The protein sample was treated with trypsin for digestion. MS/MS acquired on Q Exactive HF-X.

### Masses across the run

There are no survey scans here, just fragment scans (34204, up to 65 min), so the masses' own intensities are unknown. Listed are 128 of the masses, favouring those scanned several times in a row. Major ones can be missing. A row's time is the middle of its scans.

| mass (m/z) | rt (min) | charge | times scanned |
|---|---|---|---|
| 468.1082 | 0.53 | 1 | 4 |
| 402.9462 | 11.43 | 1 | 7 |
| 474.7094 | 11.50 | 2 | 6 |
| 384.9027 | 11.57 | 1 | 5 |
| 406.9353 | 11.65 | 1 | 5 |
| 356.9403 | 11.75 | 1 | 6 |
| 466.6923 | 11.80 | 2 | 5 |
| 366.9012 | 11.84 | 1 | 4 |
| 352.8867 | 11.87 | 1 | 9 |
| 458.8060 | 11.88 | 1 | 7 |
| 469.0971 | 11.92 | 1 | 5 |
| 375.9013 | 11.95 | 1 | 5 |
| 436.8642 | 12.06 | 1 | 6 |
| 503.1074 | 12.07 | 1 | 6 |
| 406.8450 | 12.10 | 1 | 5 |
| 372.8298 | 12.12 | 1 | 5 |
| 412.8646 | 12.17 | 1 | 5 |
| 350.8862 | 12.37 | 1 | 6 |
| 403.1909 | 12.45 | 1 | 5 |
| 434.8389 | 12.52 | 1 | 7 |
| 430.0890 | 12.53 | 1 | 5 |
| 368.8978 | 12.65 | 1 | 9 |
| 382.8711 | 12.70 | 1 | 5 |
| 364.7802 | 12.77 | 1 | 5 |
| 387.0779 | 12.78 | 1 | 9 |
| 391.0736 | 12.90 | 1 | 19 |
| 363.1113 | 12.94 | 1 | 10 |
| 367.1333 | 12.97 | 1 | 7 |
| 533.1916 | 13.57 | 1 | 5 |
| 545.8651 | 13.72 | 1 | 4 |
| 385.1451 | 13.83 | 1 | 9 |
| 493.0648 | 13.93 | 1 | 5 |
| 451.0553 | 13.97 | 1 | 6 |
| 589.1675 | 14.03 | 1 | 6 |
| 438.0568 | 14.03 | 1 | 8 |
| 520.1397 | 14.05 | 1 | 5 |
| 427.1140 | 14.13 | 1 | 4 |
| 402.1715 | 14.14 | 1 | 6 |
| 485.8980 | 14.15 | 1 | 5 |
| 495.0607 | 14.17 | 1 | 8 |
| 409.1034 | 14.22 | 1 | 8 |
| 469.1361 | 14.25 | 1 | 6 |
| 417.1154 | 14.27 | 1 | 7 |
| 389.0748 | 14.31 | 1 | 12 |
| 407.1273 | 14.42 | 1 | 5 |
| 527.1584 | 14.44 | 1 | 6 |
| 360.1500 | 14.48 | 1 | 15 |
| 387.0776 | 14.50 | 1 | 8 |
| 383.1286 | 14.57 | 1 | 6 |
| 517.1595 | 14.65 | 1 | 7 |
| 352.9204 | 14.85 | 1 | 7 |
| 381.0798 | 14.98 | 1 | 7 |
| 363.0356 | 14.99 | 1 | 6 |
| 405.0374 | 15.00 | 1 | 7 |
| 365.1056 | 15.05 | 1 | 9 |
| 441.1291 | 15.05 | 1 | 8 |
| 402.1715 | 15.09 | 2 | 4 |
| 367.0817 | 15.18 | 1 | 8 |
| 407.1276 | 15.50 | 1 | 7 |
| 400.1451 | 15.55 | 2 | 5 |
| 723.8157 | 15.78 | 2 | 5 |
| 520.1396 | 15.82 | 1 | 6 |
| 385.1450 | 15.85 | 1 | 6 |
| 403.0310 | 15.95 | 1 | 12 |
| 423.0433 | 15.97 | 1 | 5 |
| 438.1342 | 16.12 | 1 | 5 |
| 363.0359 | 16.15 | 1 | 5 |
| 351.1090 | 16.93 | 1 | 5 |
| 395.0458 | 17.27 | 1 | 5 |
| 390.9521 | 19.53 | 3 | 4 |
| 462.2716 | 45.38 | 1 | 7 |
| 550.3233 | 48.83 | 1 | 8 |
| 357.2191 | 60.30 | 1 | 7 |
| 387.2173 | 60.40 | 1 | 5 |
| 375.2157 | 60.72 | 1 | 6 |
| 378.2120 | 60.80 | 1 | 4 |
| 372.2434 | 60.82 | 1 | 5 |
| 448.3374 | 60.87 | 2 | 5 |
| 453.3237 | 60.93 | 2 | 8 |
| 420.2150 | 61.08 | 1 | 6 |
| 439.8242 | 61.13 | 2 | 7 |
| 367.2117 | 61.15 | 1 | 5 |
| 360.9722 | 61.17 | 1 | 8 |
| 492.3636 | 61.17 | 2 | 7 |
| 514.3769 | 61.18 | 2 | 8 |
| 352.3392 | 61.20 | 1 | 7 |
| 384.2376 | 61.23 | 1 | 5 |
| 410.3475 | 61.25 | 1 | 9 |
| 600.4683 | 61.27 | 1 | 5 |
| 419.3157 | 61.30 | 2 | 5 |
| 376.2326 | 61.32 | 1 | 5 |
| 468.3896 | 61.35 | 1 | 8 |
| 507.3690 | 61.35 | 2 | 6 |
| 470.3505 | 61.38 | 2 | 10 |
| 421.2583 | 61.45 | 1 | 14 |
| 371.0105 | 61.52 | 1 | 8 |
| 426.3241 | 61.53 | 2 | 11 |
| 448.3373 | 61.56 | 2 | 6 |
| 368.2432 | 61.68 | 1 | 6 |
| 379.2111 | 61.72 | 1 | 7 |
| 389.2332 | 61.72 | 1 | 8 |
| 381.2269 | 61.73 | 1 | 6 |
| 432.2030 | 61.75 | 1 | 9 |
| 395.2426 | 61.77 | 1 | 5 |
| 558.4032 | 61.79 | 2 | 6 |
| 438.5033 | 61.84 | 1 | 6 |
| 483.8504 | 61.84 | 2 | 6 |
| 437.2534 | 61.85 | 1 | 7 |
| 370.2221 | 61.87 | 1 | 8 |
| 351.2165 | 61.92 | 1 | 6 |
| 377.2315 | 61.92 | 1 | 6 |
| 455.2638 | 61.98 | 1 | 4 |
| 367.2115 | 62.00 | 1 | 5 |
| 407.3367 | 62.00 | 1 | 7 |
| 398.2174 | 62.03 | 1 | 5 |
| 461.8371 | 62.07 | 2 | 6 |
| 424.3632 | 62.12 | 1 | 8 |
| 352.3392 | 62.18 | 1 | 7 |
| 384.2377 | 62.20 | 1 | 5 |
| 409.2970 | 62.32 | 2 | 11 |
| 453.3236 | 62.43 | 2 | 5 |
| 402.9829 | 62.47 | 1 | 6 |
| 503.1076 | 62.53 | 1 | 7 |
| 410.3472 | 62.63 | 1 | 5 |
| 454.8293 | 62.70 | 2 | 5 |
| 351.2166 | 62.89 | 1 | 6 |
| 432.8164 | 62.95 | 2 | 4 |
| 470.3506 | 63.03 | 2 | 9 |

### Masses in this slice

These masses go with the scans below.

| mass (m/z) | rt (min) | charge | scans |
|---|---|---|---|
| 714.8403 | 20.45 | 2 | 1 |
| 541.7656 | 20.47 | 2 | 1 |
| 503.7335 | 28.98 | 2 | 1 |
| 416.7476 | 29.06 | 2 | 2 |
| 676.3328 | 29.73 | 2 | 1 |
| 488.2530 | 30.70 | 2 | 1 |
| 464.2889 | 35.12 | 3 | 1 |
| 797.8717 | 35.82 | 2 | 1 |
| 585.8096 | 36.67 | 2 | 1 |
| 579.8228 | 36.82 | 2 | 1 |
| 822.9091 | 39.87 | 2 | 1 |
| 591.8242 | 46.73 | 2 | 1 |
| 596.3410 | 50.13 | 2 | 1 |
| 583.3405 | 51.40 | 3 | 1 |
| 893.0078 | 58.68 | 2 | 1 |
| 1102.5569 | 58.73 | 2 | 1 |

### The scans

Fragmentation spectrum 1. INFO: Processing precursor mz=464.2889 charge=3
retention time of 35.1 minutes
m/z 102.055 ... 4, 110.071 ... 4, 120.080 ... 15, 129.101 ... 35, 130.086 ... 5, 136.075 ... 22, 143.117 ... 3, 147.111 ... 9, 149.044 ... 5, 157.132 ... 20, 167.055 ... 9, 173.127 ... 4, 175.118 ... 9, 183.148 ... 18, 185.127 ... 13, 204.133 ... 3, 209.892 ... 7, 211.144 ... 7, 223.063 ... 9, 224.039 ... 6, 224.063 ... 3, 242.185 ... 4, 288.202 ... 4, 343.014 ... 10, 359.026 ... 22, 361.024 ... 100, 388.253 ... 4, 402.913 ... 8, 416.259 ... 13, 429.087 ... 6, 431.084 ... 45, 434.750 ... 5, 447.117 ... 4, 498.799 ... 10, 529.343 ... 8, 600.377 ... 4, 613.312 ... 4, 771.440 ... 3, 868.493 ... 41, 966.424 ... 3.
Call: LAPIKPGNALQLR, 99%
Marked peaks:
m/z 175.12: y1
m/z 288.20: y2
m/z 416.26: y3
m/z 529.34: y4
m/z 600.38: y5
m/z 771.44: y7
m/z 868.49: y8
m/z 434.75: y8++
m/z 498.80: y9++
m/z 402.91: y11+++
m/z 185.13: b2
m/z 157.13: a2

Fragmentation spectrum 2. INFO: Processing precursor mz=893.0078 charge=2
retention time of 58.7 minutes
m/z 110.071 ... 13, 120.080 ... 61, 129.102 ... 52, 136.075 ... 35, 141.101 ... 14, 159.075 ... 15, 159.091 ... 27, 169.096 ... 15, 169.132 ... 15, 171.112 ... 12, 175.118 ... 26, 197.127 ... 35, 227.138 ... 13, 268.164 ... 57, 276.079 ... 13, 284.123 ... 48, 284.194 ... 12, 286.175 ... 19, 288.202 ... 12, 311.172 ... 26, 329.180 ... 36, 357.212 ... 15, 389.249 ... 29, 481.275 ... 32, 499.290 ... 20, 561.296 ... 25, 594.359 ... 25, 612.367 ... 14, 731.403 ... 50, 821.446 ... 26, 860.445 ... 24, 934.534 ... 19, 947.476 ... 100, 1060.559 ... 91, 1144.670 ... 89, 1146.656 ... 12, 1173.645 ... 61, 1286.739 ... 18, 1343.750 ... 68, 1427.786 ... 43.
Call: SAIGLGLLLSEGIGDTLR, 99%
Marked peaks:
m/z 175.12: y1
m/z 288.20: y2
m/z 389.25: y3
m/z 561.30: y5
m/z 731.40: y7
m/z 860.45: y8
m/z 947.48: y9
m/z 1060.56: y10
m/z 1173.65: y11
m/z 1286.74: y12
m/z 1343.75: y13
m/z 159.08: b2
m/z 329.18: b4
m/z 499.29: b6
m/z 612.37: b7
m/z 311.17: b4-H2O
m/z 481.28: b6-H2O
m/z 594.36: b7-H2O
m/z 171.11: int(IG)
m/z 284.19: int(IGL)

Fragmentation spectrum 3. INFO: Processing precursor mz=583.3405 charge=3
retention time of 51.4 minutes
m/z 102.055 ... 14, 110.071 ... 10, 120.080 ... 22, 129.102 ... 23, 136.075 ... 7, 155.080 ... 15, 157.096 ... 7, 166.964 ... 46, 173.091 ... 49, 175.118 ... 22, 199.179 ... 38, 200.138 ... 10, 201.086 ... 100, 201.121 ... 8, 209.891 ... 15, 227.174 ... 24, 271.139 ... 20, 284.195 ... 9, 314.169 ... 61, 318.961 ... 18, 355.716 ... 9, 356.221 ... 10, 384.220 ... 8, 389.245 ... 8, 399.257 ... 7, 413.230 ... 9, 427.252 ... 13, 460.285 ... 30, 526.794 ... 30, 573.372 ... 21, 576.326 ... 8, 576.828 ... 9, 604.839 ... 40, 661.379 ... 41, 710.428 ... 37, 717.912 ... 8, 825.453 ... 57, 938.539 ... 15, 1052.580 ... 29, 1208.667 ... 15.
Call: unassigned

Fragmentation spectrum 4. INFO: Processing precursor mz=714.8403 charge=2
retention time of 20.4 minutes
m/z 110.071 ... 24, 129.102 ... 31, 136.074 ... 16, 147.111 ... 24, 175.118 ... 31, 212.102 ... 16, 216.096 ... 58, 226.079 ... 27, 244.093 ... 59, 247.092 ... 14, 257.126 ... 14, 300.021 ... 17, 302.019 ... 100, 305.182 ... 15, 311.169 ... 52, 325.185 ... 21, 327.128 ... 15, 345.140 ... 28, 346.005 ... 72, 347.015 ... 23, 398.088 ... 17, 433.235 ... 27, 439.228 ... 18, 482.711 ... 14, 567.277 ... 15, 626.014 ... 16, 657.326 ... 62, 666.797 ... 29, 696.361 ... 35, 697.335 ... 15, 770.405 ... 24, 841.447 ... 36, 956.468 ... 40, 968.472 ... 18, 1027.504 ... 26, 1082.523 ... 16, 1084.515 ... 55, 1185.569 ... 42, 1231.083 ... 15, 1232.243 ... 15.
Call: NETGADAISHGATGK, 99%
Marked peaks:
m/z 147.11: y1
m/z 305.18: y3
m/z 433.24: y5
m/z 657.33: y7
m/z 770.41: y8
m/z 841.45: y9
m/z 956.47: y10
m/z 1027.50: y11
m/z 1084.52: y12
m/z 1185.57: y13
m/z 244.09: b2
m/z 345.14: b3
m/z 129.10: y1-H2O
m/z 226.08: b2-H2O
m/z 327.13: b3-H2O
m/z 216.10: a2
m/z 110.07: immonium H

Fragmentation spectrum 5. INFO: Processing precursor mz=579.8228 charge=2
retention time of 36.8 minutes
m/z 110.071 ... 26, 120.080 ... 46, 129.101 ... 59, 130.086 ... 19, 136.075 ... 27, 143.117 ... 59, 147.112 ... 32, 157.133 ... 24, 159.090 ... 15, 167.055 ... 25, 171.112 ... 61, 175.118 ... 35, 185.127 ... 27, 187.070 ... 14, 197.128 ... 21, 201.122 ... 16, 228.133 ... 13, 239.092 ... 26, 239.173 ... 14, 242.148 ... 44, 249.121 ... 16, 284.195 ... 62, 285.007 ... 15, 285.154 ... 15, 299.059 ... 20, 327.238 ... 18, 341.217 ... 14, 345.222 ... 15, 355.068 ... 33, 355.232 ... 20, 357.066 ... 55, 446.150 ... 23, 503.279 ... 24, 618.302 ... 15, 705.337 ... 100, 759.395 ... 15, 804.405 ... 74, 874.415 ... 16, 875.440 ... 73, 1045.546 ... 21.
Call: LGLAVSDDQIK, 99%
Marked peaks:
m/z 147.11: y1
m/z 503.28: y4
m/z 618.30: y5
m/z 705.34: y6
m/z 804.41: y7
m/z 875.44: y8
m/z 1045.55: y10
m/z 171.11: b2
m/z 284.20: b3
m/z 355.23: b4
m/z 129.10: y1-H2O
m/z 130.09: y1-NH3
m/z 143.12: a2
m/z 327.24: a4
m/z 157.13: int(LA-CO)
m/z 185.13: int(LA)
m/z 242.15: int(QI)
m/z 341.22: int(GLAV)
m/z 446.15: int(SDDQ)

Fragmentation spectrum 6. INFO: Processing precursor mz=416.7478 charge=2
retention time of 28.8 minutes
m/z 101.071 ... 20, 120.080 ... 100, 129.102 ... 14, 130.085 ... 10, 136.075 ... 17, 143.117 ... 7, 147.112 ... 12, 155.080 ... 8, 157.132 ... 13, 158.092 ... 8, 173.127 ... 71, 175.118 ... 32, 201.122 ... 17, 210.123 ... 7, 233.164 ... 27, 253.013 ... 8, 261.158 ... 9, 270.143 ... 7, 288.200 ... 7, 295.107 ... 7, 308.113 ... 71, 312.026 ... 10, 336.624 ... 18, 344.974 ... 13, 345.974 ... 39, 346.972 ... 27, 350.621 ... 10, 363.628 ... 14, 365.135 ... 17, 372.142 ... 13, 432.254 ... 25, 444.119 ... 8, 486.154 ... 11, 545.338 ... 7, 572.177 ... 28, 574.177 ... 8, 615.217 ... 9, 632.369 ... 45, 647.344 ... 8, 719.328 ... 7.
Call: SISISVAR, 85%
Marked peaks:
m/z 175.12: y1
m/z 432.25: y4
m/z 545.34: y5
m/z 632.37: y6
m/z 201.12: b2
m/z 158.09: y1-NH3
m/z 270.14: b3-H2O
m/z 173.13: a2

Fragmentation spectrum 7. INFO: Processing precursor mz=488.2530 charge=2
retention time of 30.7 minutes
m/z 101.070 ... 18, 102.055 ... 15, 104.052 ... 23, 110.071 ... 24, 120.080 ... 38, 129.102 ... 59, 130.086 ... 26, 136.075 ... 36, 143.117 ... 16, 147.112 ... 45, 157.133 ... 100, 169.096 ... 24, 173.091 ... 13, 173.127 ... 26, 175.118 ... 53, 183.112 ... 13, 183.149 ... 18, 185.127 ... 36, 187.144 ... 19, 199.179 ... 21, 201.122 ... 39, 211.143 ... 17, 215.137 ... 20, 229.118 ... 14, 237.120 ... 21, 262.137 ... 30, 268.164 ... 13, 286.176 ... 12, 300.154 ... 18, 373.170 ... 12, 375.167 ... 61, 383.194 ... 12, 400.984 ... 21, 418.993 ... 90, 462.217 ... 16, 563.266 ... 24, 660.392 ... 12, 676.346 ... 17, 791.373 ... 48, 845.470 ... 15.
Call: ALDLTAEDK, 99%
Marked peaks:
m/z 147.11: y1
m/z 262.14: y2
m/z 462.22: y4
m/z 563.27: y5
m/z 676.35: y6
m/z 791.37: y7
m/z 185.13: b2
m/z 300.15: b3
m/z 129.10: y1-H2O
m/z 130.09: y1-NH3
m/z 373.17: y3-H2O
m/z 157.13: a2
m/z 268.16: int(LTA-H2O)
m/z 286.18: int(LTA)
m/z 102.06: immonium E

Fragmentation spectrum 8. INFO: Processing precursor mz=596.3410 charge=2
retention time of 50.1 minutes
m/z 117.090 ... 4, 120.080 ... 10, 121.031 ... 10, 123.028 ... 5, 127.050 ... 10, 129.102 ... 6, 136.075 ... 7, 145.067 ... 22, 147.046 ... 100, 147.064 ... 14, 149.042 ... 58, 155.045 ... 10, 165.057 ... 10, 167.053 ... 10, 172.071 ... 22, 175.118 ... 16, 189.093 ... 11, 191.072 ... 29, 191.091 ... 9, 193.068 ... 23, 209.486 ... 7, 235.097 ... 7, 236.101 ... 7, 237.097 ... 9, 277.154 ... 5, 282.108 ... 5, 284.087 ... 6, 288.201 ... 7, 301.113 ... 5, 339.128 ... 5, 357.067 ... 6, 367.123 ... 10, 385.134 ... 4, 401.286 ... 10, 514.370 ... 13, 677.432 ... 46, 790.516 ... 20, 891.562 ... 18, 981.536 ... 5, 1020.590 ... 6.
Call: GNETIYLLLR, 99%
Marked peaks:
m/z 175.12: y1
m/z 288.20: y2
m/z 401.29: y3
m/z 514.37: y4
m/z 677.43: y5
m/z 790.52: y6
m/z 891.56: y7
m/z 172.07: b2
m/z 301.11: b3
m/z 155.05: b2-NH3
m/z 284.09: b3-NH3
m/z 385.13: b4-NH3
m/z 136.08: immonium Y

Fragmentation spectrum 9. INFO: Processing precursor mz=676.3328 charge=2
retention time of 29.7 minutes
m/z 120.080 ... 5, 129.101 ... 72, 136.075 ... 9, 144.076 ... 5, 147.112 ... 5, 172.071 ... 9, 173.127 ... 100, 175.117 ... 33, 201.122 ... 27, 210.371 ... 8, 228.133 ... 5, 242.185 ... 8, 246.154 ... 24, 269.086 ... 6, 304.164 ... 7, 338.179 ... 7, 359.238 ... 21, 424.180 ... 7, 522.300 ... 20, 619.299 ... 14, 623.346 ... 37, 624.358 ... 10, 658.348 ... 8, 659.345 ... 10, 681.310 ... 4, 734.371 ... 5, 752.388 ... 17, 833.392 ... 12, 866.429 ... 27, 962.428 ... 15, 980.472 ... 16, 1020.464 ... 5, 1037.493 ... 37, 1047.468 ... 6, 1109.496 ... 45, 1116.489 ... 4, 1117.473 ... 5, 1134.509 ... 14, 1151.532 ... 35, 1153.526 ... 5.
Call: SLNGNNETYLAR, 99%
Marked peaks:
m/z 175.12: y1
m/z 246.15: y2
m/z 359.24: y3
m/z 522.30: y4
m/z 623.35: y5
m/z 752.39: y6
m/z 866.43: y7
m/z 980.47: y8
m/z 1037.49: y9
m/z 1151.53: y10
m/z 201.12: b2
m/z 734.37: y6-H2O
m/z 1020.46: y9-NH3
m/z 1134.51: y10-NH3
m/z 173.13: a2
m/z 144.08: int(NG-CO)
m/z 172.07: int(NG)
m/z 228.13: int(LN)
m/z 136.08: immonium Y

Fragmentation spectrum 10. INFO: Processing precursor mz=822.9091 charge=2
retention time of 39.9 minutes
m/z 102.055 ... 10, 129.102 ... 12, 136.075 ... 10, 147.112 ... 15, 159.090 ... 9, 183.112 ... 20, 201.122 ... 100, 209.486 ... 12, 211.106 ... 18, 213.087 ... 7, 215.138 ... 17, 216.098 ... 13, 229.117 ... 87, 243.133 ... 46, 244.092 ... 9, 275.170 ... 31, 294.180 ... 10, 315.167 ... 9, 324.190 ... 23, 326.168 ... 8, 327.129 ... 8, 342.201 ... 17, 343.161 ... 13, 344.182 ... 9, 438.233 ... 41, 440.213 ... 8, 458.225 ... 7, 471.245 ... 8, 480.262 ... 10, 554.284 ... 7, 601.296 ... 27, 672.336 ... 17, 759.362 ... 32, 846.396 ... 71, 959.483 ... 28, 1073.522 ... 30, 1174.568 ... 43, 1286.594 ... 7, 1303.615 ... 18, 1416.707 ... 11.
Call: EVLETNLSSAYYGAK, 99%
Marked peaks:
m/z 147.11: y1
m/z 275.17: y3
m/z 438.23: y4
m/z 601.30: y5
m/z 672.34: y6
m/z 759.36: y7
m/z 846.40: y8
m/z 959.48: y9
m/z 1073.52: y10
m/z 1174.57: y11
m/z 1303.62: y12
m/z 1416.71: y13
m/z 229.12: b2
m/z 342.20: b3
m/z 471.25: b4
m/z 129.10: y1-H2O
m/z 1286.59: y12-NH3
m/z 211.11: b2-H2O
m/z 324.19: b3-H2O
m/z 554.28: b5-H2O
m/z 102.06: a1
m/z 201.12: a2
m/z 215.14: int(LE-CO)
m/z 216.10: int(TN)
m/z 243.13: int(LE)
m/z 315.17: int(NLS)
m/z 326.17: int(LET-H2O)
m/z 344.18: int(LET)
m/z 458.23: int(LETN)
m/z 136.08: immonium Y

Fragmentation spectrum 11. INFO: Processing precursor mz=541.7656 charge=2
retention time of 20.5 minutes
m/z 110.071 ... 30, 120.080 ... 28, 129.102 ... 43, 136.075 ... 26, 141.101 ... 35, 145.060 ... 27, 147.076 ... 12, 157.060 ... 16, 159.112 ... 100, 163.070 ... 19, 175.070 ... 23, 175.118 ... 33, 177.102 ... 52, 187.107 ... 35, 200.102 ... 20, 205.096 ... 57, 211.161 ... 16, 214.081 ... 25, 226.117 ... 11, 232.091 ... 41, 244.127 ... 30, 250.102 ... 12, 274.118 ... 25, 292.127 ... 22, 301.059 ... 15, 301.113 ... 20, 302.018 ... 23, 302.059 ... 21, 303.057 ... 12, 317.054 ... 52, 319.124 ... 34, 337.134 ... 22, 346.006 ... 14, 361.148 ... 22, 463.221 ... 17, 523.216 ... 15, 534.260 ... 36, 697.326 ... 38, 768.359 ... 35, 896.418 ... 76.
Call: SVGAAYASSNR, 99%
Marked peaks:
m/z 175.12: y1
m/z 463.22: y4
m/z 534.26: y5
m/z 697.33: y6
m/z 768.36: y7
m/z 896.42: y9
m/z 187.11: b2
m/z 244.13: b3
m/z 226.12: b3-H2O
m/z 159.11: a2
m/z 200.10: int(GAA)
m/z 136.08: immonium Y

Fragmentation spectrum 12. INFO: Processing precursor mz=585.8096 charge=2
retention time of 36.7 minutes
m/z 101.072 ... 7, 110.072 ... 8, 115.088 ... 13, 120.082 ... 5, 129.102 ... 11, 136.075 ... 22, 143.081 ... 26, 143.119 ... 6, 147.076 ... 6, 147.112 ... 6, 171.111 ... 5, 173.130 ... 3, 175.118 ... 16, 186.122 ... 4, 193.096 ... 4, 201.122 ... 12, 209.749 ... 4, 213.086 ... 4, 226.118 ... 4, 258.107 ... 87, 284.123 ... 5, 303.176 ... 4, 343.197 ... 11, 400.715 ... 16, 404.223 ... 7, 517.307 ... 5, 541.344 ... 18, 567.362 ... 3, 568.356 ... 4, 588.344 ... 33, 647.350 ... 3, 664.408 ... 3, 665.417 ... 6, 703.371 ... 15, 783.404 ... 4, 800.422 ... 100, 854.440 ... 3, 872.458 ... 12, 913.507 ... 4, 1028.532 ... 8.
Call: AADLPDALTQR, 99%
Marked peaks:
m/z 175.12: y1
m/z 303.18: y2
m/z 404.22: y3
m/z 517.31: y4
m/z 588.34: y5
m/z 703.37: y6
m/z 800.42: y7
m/z 400.72: y7++
m/z 913.51: y8
m/z 1028.53: y9
m/z 143.08: b2
m/z 258.11: b3
m/z 115.09: a2
m/z 213.09: int(PD)
m/z 284.12: int(PDA)
m/z 343.20: int(LTQ)

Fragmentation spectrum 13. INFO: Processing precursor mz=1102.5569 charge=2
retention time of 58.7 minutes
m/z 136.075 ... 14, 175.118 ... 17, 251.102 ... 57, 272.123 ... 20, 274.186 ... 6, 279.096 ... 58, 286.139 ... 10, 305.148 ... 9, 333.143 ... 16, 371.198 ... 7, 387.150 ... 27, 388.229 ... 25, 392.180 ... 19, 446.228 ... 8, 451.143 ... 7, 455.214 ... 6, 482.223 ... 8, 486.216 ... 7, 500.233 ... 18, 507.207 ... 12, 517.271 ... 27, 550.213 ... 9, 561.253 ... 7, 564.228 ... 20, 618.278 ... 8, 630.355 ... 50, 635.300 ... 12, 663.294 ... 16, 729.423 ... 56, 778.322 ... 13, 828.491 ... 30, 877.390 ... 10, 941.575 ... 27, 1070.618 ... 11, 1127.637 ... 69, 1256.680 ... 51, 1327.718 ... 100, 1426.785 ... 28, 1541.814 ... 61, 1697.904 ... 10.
Call: DYLDGVDVAEGELVVLENVR, 99%
Marked peaks:
m/z 175.12: y1
m/z 274.19: y2
m/z 388.23: y3
m/z 517.27: y4
m/z 630.36: y5
m/z 729.42: y6
m/z 828.49: y7
m/z 941.58: y8
m/z 1070.62: y9
m/z 1127.64: y10
m/z 1256.68: y11
m/z 1327.72: y12
m/z 1426.79: y13
m/z 1541.81: y14
m/z 1697.90: y16
m/z 279.10: b2
m/z 392.18: b3
m/z 507.21: b4
m/z 564.23: b5
m/z 663.29: b6
m/z 778.32: b7
m/z 877.39: b8
m/z 371.20: y3-NH3
m/z 251.10: a2
m/z 635.30: a6
m/z 272.12: int(DGV)
m/z 286.14: int(LDG)
m/z 387.15: int(DGVD)
m/z 136.08: immonium Y

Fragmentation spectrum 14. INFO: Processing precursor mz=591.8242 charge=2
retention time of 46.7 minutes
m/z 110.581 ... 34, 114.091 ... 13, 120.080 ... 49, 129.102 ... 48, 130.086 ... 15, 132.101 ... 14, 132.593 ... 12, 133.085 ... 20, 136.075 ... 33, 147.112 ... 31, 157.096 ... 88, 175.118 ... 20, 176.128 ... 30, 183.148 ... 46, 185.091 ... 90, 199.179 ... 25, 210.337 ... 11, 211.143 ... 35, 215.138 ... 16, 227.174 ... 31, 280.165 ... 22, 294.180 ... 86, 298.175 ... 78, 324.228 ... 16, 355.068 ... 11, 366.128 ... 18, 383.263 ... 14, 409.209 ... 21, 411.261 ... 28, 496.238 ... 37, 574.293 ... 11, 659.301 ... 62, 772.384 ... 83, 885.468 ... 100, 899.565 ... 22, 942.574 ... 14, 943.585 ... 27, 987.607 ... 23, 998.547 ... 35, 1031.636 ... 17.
Call: SPILLYSDFK, 99%
Marked peaks:
m/z 147.11: y1
m/z 294.18: y2
m/z 409.21: y3
m/z 496.24: y4
m/z 659.30: y5
m/z 772.38: y6
m/z 885.47: y7
m/z 998.55: y8
m/z 185.09: b2
m/z 298.18: b3
m/z 411.26: b4
m/z 129.10: y1-H2O
m/z 130.09: y1-NH3
m/z 280.17: b3-H2O
m/z 157.10: a2
m/z 383.26: a4
m/z 183.15: int(PI-CO)
m/z 199.18: int(IL-CO)
m/z 211.14: int(PI)
m/z 227.17: int(IL)
m/z 324.23: int(PIL)
m/z 366.13: int(YSD)
m/z 120.08: immonium F
m/z 136.08: immonium Y

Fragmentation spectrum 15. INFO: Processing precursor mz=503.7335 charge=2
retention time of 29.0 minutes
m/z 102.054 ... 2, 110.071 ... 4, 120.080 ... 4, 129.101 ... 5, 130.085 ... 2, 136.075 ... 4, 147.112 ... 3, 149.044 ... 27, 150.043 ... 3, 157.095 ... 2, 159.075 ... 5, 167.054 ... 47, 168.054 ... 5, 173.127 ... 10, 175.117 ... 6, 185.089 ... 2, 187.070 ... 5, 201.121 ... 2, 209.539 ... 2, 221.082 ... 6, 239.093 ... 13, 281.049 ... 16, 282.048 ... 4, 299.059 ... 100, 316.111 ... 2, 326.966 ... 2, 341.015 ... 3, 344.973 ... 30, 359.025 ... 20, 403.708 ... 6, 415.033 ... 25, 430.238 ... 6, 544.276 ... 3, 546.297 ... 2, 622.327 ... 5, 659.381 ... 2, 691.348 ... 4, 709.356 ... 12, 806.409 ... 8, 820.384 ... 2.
Call: DAEFNPTGR, 90%
Marked peaks:
m/z 175.12: y1
m/z 430.24: y4
m/z 544.28: y5
m/z 691.35: y6
m/z 820.38: y7
m/z 187.07: b2
m/z 316.11: b3
m/z 159.08: a2
m/z 102.05: immonium E
m/z 120.08: immonium F

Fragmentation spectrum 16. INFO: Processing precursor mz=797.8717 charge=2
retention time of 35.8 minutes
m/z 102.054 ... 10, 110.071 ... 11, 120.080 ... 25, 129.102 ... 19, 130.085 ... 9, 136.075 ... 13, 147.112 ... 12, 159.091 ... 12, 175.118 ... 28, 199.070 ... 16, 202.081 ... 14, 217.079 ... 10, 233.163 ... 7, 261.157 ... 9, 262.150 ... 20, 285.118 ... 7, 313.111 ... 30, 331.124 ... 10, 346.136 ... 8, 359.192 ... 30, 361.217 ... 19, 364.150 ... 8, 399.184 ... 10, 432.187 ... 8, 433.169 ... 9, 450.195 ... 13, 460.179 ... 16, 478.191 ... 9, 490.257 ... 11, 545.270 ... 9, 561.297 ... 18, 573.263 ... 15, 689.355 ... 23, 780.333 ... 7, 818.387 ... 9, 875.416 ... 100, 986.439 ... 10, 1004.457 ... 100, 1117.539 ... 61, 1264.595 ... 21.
Call: GGSEFLEGEQAEVSR, 99%
Marked peaks:
m/z 175.12: y1
m/z 262.15: y2
m/z 361.22: y3
m/z 490.26: y4
m/z 561.30: y5
m/z 689.36: y6
m/z 818.39: y7
m/z 875.42: y8
m/z 1004.46: y9
m/z 1117.54: y10
m/z 1264.60: y11
m/z 202.08: b3
m/z 331.12: b4
m/z 478.19: b5
m/z 986.44: y9-H2O
m/z 313.11: b4-H2O
m/z 460.18: b5-H2O
m/z 573.26: b6-H2O
m/z 450.20: a5
m/z 199.07: int(SE-H2O)
m/z 217.08: int(SE)
m/z 233.16: int(FL-CO)
m/z 261.16: int(FL)
m/z 346.14: int(SEF-H2O)
m/z 364.15: int(SEF)
m/z 102.05: immonium E
m/z 120.08: immonium F

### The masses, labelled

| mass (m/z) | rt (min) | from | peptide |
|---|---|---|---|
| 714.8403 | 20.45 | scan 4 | NETGADAISHGATGK |
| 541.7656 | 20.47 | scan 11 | SVGAAYASSNR |
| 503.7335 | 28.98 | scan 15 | DAEFNPTGR |
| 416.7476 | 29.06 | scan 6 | SISISVAR |
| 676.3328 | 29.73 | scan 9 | SLNGNNETYLAR |
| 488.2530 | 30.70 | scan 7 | ALDLTAEDK |
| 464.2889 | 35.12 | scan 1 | LAPIKPGNALQLR |
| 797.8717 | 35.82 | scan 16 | GGSEFLEGEQAEVSR |
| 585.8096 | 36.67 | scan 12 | AADLPDALTQR |
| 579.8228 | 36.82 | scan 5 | LGLAVSDDQIK |
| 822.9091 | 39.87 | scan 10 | EVLETNLSSAYYGAK |
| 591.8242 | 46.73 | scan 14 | SPILLYSDFK |
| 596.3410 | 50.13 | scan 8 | GNETIYLLLR |
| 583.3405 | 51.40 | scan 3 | unlabelled |
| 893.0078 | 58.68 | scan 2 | SAIGLGLLLSEGIGDTLR |
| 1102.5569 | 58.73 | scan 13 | DYLDGVDVAEGELVVLENVR |